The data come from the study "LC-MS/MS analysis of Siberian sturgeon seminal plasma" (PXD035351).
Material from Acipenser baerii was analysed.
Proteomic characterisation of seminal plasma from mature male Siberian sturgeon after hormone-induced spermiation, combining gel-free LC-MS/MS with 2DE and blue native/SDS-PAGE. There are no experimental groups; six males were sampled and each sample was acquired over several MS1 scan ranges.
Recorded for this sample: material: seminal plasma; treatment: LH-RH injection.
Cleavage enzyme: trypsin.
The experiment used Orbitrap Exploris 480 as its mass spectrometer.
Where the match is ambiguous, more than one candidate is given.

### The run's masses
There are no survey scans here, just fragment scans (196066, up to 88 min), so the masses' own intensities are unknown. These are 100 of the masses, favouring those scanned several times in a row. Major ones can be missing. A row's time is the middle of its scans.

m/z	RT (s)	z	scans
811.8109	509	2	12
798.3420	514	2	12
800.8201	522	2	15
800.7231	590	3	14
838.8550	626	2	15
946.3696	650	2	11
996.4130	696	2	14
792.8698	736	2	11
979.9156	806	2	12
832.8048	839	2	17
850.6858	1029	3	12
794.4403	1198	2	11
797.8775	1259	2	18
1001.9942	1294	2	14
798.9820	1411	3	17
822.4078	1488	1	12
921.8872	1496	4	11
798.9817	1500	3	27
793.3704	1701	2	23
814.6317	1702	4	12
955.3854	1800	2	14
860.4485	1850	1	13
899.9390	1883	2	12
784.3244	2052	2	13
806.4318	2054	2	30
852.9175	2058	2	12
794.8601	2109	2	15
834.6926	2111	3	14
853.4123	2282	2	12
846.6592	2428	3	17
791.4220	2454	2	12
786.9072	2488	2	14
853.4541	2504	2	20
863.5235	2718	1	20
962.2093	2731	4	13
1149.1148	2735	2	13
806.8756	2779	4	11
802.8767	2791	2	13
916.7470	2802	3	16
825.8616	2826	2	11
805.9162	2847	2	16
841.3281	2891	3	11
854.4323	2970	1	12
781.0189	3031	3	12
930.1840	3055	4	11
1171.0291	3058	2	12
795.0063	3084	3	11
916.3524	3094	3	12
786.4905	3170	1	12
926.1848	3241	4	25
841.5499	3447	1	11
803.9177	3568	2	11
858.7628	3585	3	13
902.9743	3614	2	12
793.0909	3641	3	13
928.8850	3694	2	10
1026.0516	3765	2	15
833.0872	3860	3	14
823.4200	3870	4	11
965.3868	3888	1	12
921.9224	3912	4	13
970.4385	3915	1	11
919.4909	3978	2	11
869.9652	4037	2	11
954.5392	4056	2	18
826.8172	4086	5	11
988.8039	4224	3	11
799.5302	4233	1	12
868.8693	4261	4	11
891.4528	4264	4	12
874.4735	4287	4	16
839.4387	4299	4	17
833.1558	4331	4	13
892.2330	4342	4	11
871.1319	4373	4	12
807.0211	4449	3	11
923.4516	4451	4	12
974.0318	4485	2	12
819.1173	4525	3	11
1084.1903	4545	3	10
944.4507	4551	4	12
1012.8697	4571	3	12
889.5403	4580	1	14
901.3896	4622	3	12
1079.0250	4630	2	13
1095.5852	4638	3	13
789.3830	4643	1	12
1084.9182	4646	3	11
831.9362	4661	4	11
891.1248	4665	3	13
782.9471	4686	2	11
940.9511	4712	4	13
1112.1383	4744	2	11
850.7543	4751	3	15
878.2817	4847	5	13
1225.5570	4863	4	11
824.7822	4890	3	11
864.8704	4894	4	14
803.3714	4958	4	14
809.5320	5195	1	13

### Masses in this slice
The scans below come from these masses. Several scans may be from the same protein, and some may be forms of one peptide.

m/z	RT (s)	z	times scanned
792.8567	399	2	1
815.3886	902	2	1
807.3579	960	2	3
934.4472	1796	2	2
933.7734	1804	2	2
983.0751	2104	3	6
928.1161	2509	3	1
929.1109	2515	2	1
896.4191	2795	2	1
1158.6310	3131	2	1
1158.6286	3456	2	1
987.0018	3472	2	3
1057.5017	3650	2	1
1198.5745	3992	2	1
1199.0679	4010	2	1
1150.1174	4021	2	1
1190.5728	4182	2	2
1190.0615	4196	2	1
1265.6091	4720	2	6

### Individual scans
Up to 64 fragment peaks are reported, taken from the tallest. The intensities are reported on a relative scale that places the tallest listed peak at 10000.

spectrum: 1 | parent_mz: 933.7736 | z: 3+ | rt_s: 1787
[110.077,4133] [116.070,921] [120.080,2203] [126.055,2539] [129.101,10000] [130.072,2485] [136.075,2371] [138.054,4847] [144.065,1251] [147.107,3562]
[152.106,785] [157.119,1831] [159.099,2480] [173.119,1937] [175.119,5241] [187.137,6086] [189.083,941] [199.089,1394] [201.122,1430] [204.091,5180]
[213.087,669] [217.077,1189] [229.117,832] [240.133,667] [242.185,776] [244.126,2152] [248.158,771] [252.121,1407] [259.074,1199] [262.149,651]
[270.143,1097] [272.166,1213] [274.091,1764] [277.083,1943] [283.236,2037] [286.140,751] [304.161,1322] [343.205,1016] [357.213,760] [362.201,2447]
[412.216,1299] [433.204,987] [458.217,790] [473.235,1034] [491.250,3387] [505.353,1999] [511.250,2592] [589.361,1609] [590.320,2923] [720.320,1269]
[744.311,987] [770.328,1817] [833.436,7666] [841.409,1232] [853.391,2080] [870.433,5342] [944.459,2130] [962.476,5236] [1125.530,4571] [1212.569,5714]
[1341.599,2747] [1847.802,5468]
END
Candidate: IKDVNDNAPTLEM[Oxidation]ESYEGSVVENTK at M+1
ID confidence: 90%
Other candidates: IKDVNDNAP[Oxidation]TLEMESYEGSVVENTK at M+1 [5%]
The doubt is over which residue is modified.
From: Desmoglein-2 (EOD39_15019, A0A662YME5, Acipenser ruthenus)
Labelled peaks for the leading candidate:
129.101,y1-H2O
833.436,y8
1212.569,y11
870.433,b8
962.476,y9
1125.530,y10
491.250,y4
590.320,y5
1341.599,y12
362.201,y3
136.075,immonium Y
244.126,internal GSV
944.459,y9-H2O
853.391,b8-NH3
270.143,internal APT
473.235,y4-H2O
116.070,y2-NH3²⁺
242.185,b2
248.158,y2
357.213,b3

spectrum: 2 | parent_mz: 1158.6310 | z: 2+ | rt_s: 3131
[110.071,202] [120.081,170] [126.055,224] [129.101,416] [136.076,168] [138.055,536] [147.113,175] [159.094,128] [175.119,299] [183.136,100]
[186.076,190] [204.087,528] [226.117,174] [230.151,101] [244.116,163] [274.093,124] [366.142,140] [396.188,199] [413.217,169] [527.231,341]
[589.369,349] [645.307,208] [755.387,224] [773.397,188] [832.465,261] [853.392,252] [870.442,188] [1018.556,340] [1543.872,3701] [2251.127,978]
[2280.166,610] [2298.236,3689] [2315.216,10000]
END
Candidate: QVANMTKPTTIISVAGDTVTLR
ID confidence: 90%
From: Fatty acid-binding protein, heart (EOD39_16569, A0A444V5K4, Acipenser ruthenus)
Labelled peaks:
1543.872,y15
589.369,y5
527.231,b5-NH3
1018.556,y10
175.119,y1
832.465,y8
755.387,b7-H2O
645.307,b6
396.188,b4-NH3
773.397,b7
870.442,b8
413.217,b4

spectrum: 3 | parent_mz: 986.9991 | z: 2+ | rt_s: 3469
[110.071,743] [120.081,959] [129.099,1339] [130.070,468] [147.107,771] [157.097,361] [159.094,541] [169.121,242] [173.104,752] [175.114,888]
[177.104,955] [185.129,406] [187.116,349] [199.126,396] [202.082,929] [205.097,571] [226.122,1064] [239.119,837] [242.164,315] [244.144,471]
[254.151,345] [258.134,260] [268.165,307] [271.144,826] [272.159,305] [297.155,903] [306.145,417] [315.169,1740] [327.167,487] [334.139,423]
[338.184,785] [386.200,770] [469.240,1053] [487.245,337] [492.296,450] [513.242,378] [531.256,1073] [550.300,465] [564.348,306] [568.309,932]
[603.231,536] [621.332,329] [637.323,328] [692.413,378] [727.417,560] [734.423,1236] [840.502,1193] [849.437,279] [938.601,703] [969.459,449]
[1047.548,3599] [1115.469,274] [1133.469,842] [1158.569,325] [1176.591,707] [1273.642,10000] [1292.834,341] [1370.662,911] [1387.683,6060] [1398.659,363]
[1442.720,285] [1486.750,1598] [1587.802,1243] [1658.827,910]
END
Candidate: NSIATVNPEPTDIEAFVR
ID confidence: 99%
From: Malic enzyme (EOD39_2831, A0A444TY62, Acipenser ruthenus)
Labelled peaks:
1273.642,y11
1387.683,y12
1047.548,y9
315.169,b3
1486.750,y13
1587.802,y14
734.423,y6
469.240,b5-H2O
120.081,immonium F
568.309,b6-H2O
202.082,b2
1370.662,y12-NH3
1658.827,y15
297.155,b3-H2O
386.200,b4
1176.591,y10
492.296,y4
185.129,internal IA
254.151,internal SIA-H2O
487.245,b5
621.332,y5
637.323,y11²⁺
1158.569,y10-H2O
272.159,internal SIA
849.437,y7

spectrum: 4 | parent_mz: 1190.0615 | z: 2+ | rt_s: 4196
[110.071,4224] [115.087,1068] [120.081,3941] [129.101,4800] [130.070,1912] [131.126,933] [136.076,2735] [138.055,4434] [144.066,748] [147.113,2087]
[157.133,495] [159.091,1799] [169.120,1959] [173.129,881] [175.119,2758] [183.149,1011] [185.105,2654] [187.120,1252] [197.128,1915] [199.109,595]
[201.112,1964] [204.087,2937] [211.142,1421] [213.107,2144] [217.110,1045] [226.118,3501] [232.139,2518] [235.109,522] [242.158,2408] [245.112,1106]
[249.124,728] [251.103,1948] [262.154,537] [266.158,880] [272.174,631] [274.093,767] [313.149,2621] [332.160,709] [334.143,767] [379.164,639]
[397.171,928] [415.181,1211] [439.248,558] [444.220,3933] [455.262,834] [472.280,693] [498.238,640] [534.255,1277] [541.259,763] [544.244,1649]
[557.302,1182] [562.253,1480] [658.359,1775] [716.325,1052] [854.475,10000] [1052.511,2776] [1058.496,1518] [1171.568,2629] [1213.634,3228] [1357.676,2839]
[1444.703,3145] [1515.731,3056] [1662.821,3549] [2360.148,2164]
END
Candidate: MTEGQGIFASGSPFDPVTLPDGR
ID confidence: 99%
From: Malic enzyme (EOD39_2831, A0A444TY62, Acipenser ruthenus)
Labelled peaks:
854.475,y8
120.081,immonium F
444.220,y4
1662.821,y16
1213.634,y11
1444.703,y14
1515.731,y15
1357.676,y13
175.119,y1
232.139,y2
658.359,y6
557.302,y5
334.143,a3
332.160,internal SPF

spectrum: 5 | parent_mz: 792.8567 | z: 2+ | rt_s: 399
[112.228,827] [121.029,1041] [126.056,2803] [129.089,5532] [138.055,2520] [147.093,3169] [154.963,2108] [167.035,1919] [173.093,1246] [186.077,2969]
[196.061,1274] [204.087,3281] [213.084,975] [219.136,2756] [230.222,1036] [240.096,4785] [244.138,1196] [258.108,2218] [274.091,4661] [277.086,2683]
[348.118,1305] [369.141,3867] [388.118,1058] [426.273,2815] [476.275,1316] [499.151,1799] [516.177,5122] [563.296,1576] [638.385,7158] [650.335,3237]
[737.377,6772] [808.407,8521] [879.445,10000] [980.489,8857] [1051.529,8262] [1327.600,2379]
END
Candidate: EQEM[Oxidation]ATAASSSSLEK
ID confidence: 99%
From: Actin, cytoplasmic type 5 (EOD39_0053, A0A444UQD2, Acipenser ruthenus)
Labelled peaks:
879.445,y9
980.489,y10
808.407,y8
1051.529,y11
737.377,y7
516.177,b4-H2O
240.096,b2-H2O
369.141,b3-H2O
650.335,y6
277.086,internal EM[Oxidation]
1327.600,y13
258.108,b2
563.296,y5
476.275,y4
173.093,internal AT

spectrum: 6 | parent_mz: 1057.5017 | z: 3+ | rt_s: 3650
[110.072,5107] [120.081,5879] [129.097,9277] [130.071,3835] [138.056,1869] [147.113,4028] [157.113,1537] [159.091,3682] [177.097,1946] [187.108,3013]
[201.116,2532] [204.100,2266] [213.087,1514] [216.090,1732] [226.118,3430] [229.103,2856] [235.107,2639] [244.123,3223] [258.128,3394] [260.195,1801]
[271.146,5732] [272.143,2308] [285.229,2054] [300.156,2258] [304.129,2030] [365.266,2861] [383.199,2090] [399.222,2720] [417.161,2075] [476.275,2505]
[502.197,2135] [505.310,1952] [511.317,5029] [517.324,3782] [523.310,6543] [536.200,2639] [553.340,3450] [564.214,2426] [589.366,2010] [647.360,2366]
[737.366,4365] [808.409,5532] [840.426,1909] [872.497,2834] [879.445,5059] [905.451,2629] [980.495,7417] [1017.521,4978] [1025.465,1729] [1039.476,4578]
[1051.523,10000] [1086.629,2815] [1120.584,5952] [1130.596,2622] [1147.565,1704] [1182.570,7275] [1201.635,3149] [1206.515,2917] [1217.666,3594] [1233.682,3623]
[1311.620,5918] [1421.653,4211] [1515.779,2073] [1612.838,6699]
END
Candidate: DIKEKLC[Methylthio]YVALDFEQEM[Oxidation]ATAASSSSLEK at M+2
ID confidence: 85%
From: Actin, cytoplasmic type 5 (EOD39_0053, A0A444UQD2, Acipenser ruthenus)
Labelled peaks:
1051.523,y11
980.495,y10
120.081,immonium F
808.409,y8
879.445,y9
1039.476,b8
737.366,y7
147.113,y1
130.071,y2-NH3²⁺
399.222,internal VALD
476.275,y4
300.156,internal ALD

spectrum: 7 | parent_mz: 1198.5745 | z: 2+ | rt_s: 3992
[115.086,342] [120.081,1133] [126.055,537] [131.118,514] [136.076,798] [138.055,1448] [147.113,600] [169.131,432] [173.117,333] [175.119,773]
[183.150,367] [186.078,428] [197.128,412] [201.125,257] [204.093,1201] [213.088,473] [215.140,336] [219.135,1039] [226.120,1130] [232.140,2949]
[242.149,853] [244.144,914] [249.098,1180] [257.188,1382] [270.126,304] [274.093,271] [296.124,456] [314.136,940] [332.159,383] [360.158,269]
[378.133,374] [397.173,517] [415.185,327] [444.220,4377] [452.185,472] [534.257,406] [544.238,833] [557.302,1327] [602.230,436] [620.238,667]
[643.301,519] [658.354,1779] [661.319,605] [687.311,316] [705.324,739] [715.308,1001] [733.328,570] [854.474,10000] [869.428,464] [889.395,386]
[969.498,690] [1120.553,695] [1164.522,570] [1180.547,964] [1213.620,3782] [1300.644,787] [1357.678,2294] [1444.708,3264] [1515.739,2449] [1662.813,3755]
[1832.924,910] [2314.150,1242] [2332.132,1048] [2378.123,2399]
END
Candidate: M[Oxidation]TEGQGIFASGSPFDPVTLPDGR at M+1
ID confidence: 99%
From: Malic enzyme (EOD39_2831, A0A444TY62, Acipenser ruthenus)
Labelled peaks:
854.474,y8
444.220,y4
1213.620,y11
1662.813,y16
1444.708,y14
232.140,y2
1515.739,y15
1357.678,y13
658.354,y6
557.302,y5
120.081,immonium F
715.308,b7-H2O
314.136,b3-CH4SO
1832.924,y18
1300.644,y12
175.119,y1
705.324,a7
969.498,y9
620.238,b6
733.328,b7
213.088,internal DP
602.230,b6-H2O
197.128,internal PV
332.159,internal SPF
378.133,b3
215.140,internal TL
360.158,internal PFD
201.125,internal VT

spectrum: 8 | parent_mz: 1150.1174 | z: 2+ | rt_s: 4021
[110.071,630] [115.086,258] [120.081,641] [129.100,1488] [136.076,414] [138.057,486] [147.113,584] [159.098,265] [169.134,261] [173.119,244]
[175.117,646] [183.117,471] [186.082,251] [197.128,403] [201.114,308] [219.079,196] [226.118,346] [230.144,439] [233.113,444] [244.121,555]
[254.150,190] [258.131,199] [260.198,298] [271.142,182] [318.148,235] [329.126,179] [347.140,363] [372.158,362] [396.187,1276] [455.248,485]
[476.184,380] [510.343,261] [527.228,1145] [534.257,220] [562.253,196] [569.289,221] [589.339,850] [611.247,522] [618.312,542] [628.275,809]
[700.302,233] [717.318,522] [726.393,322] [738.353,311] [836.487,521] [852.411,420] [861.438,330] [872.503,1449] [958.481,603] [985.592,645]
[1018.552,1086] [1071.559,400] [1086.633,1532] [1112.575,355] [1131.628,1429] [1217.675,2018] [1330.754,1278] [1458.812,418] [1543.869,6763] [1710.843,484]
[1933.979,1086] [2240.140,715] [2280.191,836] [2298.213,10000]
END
Against scan 2, this peptide measures about 17.03 Da lighter. Shared peaks include that scan's y1, y10 and y15. Shifted by that mass: that scan's b4 to 396.187, b6 to 628.275.
Candidate: [Gln->pyro-Glu]-QVANMTKPTTIISVAGDTVTLR
ID confidence: 90%
From: Fatty acid-binding protein, heart (EOD39_16569, A0A444V5K4, Acipenser ruthenus)
Labelled peaks:
1543.869,y15
1131.628,y11
396.187,b4
527.228,b5
1018.552,y10
628.275,b6
175.117,y1
611.247,b6-NH3
836.487,y16²⁺
347.140,internal NMT
738.353,b7-H2O
254.150,a3
329.126,internal NMT-H2O

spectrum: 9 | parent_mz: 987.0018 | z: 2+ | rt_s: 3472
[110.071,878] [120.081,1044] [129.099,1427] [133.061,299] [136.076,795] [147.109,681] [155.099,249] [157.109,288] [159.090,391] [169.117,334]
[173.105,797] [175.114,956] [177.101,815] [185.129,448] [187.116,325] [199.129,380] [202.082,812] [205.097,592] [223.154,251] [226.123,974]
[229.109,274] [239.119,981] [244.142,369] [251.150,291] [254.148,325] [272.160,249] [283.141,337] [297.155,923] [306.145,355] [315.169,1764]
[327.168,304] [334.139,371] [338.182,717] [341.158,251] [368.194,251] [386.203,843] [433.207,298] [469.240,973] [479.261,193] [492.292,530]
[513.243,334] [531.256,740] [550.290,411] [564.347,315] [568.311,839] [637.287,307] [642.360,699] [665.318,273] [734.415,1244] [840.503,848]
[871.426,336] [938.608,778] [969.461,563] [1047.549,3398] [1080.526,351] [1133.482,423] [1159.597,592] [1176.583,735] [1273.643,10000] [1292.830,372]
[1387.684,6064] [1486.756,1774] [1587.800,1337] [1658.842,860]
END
The same precursor as scan 3 and at about the same time. The peaks in common include scan 3's y6, y9, y10, y11, y12, y13, y14 and y15.
Candidate: NSIATVNPEPTDIEAFVR
ID confidence: 99%
From: Malic enzyme (EOD39_2831, A0A444TY62, Acipenser ruthenus)
Labelled peaks:
1273.643,y11
1387.684,y12
1047.549,y9
1486.756,y13
315.169,b3
1587.800,y14
734.415,y6
120.081,immonium F
469.240,b5-H2O
297.155,b3-H2O
1658.842,y15
386.203,b4
568.311,b6-H2O
202.082,b2
1176.583,y10
492.292,y4
185.129,internal IA
254.148,internal SIA-H2O
157.109,y1-H2O
368.194,b4-H2O
272.160,internal SIA

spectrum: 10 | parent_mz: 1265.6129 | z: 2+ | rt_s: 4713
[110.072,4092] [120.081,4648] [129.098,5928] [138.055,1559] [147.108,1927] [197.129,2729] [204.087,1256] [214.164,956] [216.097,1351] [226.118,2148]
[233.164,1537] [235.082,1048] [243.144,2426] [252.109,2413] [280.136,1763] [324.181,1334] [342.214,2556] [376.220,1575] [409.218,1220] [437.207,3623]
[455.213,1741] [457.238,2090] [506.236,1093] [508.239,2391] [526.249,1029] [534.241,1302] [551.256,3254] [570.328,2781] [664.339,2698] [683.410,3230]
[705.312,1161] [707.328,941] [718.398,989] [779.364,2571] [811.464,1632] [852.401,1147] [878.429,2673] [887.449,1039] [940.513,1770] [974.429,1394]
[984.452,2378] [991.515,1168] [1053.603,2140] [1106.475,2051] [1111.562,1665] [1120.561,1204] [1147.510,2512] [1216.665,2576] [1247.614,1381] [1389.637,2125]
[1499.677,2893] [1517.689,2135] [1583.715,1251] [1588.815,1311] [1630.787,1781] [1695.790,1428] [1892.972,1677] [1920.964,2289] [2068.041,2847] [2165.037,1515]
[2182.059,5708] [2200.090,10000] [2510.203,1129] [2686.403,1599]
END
Candidate: unidentified

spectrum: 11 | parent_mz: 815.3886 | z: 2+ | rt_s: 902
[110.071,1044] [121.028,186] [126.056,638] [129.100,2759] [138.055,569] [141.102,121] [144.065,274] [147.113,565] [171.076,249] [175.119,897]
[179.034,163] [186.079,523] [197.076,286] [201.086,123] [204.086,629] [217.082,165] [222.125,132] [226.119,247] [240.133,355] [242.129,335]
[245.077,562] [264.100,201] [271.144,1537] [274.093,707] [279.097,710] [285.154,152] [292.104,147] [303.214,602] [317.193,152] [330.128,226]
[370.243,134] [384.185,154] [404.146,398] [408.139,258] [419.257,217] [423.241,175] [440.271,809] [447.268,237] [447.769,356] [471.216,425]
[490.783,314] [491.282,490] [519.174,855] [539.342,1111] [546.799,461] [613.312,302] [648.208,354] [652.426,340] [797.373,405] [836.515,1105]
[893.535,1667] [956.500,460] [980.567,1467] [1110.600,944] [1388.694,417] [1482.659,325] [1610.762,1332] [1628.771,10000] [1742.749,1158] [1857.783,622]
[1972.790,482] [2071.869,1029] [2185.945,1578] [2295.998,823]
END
Candidate: DEYEEAGPSIVHRK
ID confidence: 90%
From: a variant or close relative of Actin, cytoplasmic type 5 (EOD39_0053, A0A444UQD2, Acipenser ruthenus)
Labelled peaks:
893.535,y8
539.342,y4
836.515,y7
110.071,immonium H
519.174,b4-H2O
440.271,y3
303.214,y2
147.113,y1
245.077,b2
648.208,b5-H2O
652.426,y5
408.139,b3
226.119,internal AGP
447.268,y8²⁺
330.128,internal EEA
423.241,y3-NH3
217.082,a2

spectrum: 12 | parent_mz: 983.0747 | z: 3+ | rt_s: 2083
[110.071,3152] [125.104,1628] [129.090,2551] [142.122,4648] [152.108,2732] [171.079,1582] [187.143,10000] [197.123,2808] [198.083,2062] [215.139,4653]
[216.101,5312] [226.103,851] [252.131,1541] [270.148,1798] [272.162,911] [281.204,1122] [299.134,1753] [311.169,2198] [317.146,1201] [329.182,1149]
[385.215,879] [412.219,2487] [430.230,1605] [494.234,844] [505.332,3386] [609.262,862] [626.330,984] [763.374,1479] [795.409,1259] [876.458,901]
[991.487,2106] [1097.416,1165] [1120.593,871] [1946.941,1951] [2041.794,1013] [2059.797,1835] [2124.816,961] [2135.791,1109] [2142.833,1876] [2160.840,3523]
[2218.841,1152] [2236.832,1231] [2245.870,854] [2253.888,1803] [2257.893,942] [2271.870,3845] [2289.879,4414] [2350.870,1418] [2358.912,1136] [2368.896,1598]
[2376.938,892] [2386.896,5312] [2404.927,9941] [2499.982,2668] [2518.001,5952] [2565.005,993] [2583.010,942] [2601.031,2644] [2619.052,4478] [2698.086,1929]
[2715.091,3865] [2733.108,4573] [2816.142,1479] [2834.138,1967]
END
Candidate: unassigned

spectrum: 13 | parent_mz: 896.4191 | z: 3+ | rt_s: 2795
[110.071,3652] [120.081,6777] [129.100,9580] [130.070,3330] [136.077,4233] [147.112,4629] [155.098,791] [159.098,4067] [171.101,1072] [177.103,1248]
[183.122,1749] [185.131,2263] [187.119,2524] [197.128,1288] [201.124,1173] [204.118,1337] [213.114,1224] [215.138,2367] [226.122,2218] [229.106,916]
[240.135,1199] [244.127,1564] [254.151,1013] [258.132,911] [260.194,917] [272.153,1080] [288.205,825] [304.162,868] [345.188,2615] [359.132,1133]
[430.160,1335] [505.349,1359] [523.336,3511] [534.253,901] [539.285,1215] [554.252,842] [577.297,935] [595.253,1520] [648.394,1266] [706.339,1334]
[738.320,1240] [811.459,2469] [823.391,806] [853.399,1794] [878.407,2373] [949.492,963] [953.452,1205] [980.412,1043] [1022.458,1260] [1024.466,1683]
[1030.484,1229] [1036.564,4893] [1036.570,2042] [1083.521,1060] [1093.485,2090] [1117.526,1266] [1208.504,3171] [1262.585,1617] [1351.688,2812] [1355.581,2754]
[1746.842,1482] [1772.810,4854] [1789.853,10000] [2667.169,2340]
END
Candidate: unknown

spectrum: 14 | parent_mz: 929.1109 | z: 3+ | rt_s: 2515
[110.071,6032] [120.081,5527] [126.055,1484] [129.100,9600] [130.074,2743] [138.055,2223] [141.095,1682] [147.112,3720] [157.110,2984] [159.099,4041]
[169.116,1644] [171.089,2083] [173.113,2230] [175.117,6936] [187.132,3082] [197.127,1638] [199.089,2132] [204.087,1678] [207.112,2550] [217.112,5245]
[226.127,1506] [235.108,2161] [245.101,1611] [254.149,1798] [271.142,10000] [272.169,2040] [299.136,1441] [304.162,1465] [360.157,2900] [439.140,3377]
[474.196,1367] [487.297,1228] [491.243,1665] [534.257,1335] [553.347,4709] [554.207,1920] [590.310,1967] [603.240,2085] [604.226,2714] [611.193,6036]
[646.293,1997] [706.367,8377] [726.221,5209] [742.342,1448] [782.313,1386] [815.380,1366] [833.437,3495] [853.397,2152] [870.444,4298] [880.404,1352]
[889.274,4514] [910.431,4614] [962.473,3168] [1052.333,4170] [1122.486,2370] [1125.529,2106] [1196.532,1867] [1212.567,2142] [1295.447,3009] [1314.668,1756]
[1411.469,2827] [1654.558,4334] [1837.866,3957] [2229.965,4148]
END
Candidate: IKDVNDNAPTLEMESYEGSVVENTK at M+3
ID confidence: 80%
Other candidates: IKDVNDN[Deamidated]APTLEMESYEGSVVENTK at M+2 [5%]
A deamidated peptide is hard to tell from a heavier isotope of the unmodified one.
From: Desmoglein-2 (EOD39_15019, A0A662YME5, Acipenser ruthenus)
Labelled peaks for the leading candidate:
147.112,y1
833.437,y8
962.473,y9
853.397,b8-NH3
1212.567,y11
1125.529,y10
590.310,y5
491.243,y4

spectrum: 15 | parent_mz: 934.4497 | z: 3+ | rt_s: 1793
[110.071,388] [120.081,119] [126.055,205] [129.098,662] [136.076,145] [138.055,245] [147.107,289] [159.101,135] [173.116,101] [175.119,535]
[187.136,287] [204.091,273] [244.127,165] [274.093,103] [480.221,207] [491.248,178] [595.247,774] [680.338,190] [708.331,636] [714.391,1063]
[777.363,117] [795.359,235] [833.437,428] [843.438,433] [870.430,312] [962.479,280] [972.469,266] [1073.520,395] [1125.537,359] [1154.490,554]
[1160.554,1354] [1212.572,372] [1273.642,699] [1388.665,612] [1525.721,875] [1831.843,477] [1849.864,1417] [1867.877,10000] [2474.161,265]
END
Candidate: IKDVNDNAPTLEM[Oxidation]ESYEGSVVENTK at M+3
ID confidence: 85%
Other candidates: IKDVNDNAP[Oxidation]TLEMESYEGSVVENTK at M+3 [5%]
The doubt is over which residue is modified.
From: Desmoglein-2 (EOD39_15019, A0A662YME5, Acipenser ruthenus)
Labelled peaks for the leading candidate:
1831.843,y16
833.437,y8
1212.572,y11
1125.537,y10
870.430,b8
962.479,y9
491.248,y4
136.076,immonium Y

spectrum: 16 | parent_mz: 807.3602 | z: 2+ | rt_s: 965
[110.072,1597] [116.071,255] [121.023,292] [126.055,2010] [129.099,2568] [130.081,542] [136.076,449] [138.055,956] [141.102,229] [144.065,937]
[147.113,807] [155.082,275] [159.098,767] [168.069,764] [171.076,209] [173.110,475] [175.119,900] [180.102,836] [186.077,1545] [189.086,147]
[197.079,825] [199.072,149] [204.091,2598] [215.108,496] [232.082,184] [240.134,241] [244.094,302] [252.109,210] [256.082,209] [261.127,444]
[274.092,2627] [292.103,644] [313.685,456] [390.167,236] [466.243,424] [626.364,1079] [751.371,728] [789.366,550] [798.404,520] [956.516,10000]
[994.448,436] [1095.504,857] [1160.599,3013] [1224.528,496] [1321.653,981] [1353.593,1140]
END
Candidate: IM[Oxidation]EETQDGIDYQR
ID confidence: 90%
From: Charged multivesicular body protein 6 (EOD39_0040, A0A444UQA9, Acipenser ruthenus)
Labelled peaks:
1353.593,y11
175.119,y1
1095.504,y9
751.371,y6
1224.528,y10
136.076,immonium Y
261.127,b2
994.448,y8
466.243,y3
390.167,b3

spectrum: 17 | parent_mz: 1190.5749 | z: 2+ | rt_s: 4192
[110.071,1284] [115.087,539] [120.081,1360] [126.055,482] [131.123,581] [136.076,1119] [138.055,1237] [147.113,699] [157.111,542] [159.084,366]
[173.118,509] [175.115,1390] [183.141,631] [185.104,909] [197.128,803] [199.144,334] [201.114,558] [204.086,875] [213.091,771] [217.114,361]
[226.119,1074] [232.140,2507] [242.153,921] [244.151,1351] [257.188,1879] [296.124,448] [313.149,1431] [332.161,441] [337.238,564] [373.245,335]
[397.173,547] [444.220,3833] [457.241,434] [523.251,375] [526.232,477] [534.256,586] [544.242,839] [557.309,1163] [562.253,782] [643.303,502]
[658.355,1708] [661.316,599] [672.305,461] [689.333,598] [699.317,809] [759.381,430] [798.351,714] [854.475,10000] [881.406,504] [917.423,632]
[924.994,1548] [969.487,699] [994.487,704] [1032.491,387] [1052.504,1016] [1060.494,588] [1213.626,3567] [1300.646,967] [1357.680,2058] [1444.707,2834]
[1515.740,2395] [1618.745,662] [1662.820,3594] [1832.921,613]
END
Candidate: MTEGQGIFASGSPFDPVTLPDGR at M+1
ID confidence: 99%
From: Malic enzyme (EOD39_2831, A0A444TY62, Acipenser ruthenus)
Labelled peaks:
854.475,y8
444.220,y4
1662.820,y16
1213.626,y11
1444.707,y14
232.140,y2
1515.740,y15
1357.680,y13
658.355,y6
120.081,immonium F
557.309,y5
1300.646,y12
699.317,b7-H2O
197.128,internal PV
969.487,y9
917.423,b9-H2O
1832.921,y18
332.161,internal SPF

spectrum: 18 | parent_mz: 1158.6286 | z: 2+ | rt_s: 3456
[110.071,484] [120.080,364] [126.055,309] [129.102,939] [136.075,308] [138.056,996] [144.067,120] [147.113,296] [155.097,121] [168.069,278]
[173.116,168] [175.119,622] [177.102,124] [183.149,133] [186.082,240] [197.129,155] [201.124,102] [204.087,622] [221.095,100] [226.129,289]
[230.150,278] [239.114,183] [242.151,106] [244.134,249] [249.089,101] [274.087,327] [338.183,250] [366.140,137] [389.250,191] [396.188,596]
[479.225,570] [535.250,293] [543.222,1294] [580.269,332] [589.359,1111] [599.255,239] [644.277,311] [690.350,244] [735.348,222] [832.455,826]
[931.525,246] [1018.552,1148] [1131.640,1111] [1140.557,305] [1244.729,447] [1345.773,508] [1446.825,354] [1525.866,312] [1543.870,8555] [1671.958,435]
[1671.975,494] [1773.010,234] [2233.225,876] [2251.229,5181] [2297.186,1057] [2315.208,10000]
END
The same precursor as scan 2, but 5 min later. Shared peaks include that scan's y1, y5, y8, y10 and y15.
Candidate: QVANMTKPTTIISVAGDTVTLR
ID confidence: 99%
From: Fatty acid-binding protein, heart (EOD39_16569, A0A444V5K4, Acipenser ruthenus)
Labelled peaks:
1543.870,y15
1018.552,y10
589.359,y5
1131.640,y11
832.455,y8
175.119,y1
396.188,b4-NH3
1345.773,y13
1244.729,y12
1671.958,y16
1446.825,y14
1525.866,y15-H2O
931.525,y9
1773.010,y17
389.250,y3

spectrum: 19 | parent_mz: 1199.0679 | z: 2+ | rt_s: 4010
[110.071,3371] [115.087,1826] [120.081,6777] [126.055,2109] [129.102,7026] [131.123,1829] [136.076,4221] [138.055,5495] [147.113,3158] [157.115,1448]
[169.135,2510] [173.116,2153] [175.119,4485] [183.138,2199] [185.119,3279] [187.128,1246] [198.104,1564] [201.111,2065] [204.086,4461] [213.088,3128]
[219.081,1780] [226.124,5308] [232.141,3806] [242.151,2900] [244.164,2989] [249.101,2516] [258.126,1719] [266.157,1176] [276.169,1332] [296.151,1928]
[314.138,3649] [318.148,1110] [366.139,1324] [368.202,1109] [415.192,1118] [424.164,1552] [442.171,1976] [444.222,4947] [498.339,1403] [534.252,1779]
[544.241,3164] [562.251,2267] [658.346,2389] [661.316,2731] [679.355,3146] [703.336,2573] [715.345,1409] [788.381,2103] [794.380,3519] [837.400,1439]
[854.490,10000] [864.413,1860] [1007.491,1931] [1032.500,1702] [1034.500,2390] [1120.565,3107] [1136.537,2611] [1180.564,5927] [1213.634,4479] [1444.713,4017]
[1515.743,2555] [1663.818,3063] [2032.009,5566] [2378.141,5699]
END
Candidate: M[Oxidation]TEGQGIFASGSPFDPVTLPDGR at M+2
ID confidence: 90%
From: Malic enzyme (EOD39_2831, A0A444TY62, Acipenser ruthenus)
Labelled peaks:
854.490,y8
120.081,immonium F
444.222,y4
175.119,y1
1213.634,y11
1444.713,y14
232.141,y2
314.138,b3-CH4SO
1515.743,y15
658.346,y6

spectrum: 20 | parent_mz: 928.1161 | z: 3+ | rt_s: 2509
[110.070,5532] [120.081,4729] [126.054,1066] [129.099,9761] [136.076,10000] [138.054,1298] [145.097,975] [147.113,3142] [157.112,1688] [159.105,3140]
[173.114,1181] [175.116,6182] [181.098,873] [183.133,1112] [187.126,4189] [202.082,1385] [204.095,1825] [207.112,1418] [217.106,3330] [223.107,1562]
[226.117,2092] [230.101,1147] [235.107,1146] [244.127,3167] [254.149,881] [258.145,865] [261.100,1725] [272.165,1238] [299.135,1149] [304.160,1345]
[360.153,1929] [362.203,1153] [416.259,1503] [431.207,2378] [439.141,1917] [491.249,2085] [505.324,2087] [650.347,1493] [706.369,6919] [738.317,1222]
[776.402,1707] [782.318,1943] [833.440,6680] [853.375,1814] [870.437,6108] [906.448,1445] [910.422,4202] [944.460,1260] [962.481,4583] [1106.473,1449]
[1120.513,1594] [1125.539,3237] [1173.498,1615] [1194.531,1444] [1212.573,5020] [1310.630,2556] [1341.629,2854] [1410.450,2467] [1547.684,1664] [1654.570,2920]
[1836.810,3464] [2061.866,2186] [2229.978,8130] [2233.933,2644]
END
Candidate: IKDVNDNAPTLEMESYEGSVVENTK
ID confidence: 90%
From: Desmoglein-2 (EOD39_15019, A0A662YME5, Acipenser ruthenus)
Labelled peaks:
136.076,immonium Y
833.440,y8
870.437,b8
1212.573,y11
962.481,y9
1125.539,y10
147.113,y1
1341.629,y12
491.249,y4
776.402,y7
944.460,y9-H2O
362.203,y3

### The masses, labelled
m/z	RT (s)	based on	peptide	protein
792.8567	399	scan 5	EQEM[Oxidation]ATAASSSSLEK	Actin, cytoplasmic type 5 (A0A444UQD2)
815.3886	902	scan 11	DEYEEAGPSIVHRK	a variant or close relative of Actin, cytoplasmic type 5 (A0A444UQD2)
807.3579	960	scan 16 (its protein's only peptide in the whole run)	IM[Oxidation]EETQDGIDYQR	Charged multivesicular body protein 6 (A0A444UQA9) (rests on one peptide)
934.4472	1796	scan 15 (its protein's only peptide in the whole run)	IKDVNDNAPTLEM[Oxidation]ESYEGSVVENTK at M+3 (site uncertain)	Desmoglein-2 (A0A662YME5) (rests on one peptide)
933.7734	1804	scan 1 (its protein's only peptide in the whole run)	IKDVNDNAPTLEM[Oxidation]ESYEGSVVENTK at M+1 (site uncertain)	Desmoglein-2 (A0A662YME5) (rests on one peptide)
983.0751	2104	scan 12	unknown	-
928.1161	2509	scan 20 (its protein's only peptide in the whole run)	IKDVNDNAPTLEMESYEGSVVENTK	Desmoglein-2 (A0A662YME5) (rests on one peptide)
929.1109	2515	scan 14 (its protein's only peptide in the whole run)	IKDVNDNAPTLEMESYEGSVVENTK at M+3 (uncertain)	Desmoglein-2 (A0A662YME5) (rests on one peptide)
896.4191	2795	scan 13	unknown	-
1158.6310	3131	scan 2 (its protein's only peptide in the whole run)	QVANMTKPTTIISVAGDTVTLR	Fatty acid-binding protein, heart (A0A444V5K4) (rests on one peptide)
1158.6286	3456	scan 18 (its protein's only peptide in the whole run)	QVANMTKPTTIISVAGDTVTLR	Fatty acid-binding protein, heart (A0A444V5K4) (rests on one peptide)
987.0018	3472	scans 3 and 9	NSIATVNPEPTDIEAFVR	Malic enzyme (A0A444TY62)
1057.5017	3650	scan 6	DIKEKLC[Methylthio]YVALDFEQEM[Oxidation]ATAASSSSLEK at M+2	Actin, cytoplasmic type 5 (A0A444UQD2)
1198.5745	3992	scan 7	M[Oxidation]TEGQGIFASGSPFDPVTLPDGR at M+1	Malic enzyme (A0A444TY62)
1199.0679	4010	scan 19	M[Oxidation]TEGQGIFASGSPFDPVTLPDGR at M+2	Malic enzyme (A0A444TY62)
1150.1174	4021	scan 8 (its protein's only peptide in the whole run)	[Gln->pyro-Glu]-QVANMTKPTTIISVAGDTVTLR	Fatty acid-binding protein, heart (A0A444V5K4) (rests on one peptide)
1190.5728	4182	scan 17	MTEGQGIFASGSPFDPVTLPDGR at M+1	Malic enzyme (A0A444TY62)
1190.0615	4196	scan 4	MTEGQGIFASGSPFDPVTLPDGR	Malic enzyme (A0A444TY62)
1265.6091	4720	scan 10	unknown	-

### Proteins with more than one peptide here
- Scans 3, 4, 7, 9, 17 and 19: 2 peptides of Malic enzyme (EOD39_2831, A0A444TY62, Acipenser ruthenus). These scans cover residues 398-420 and 499-516 of its 546 residues.
- Scans 5, 6 and 11: 3 peptides of Actin, cytoplasmic type 5 (EOD39_0053, A0A444UQD2, Acipenser ruthenus) or of its close relatives.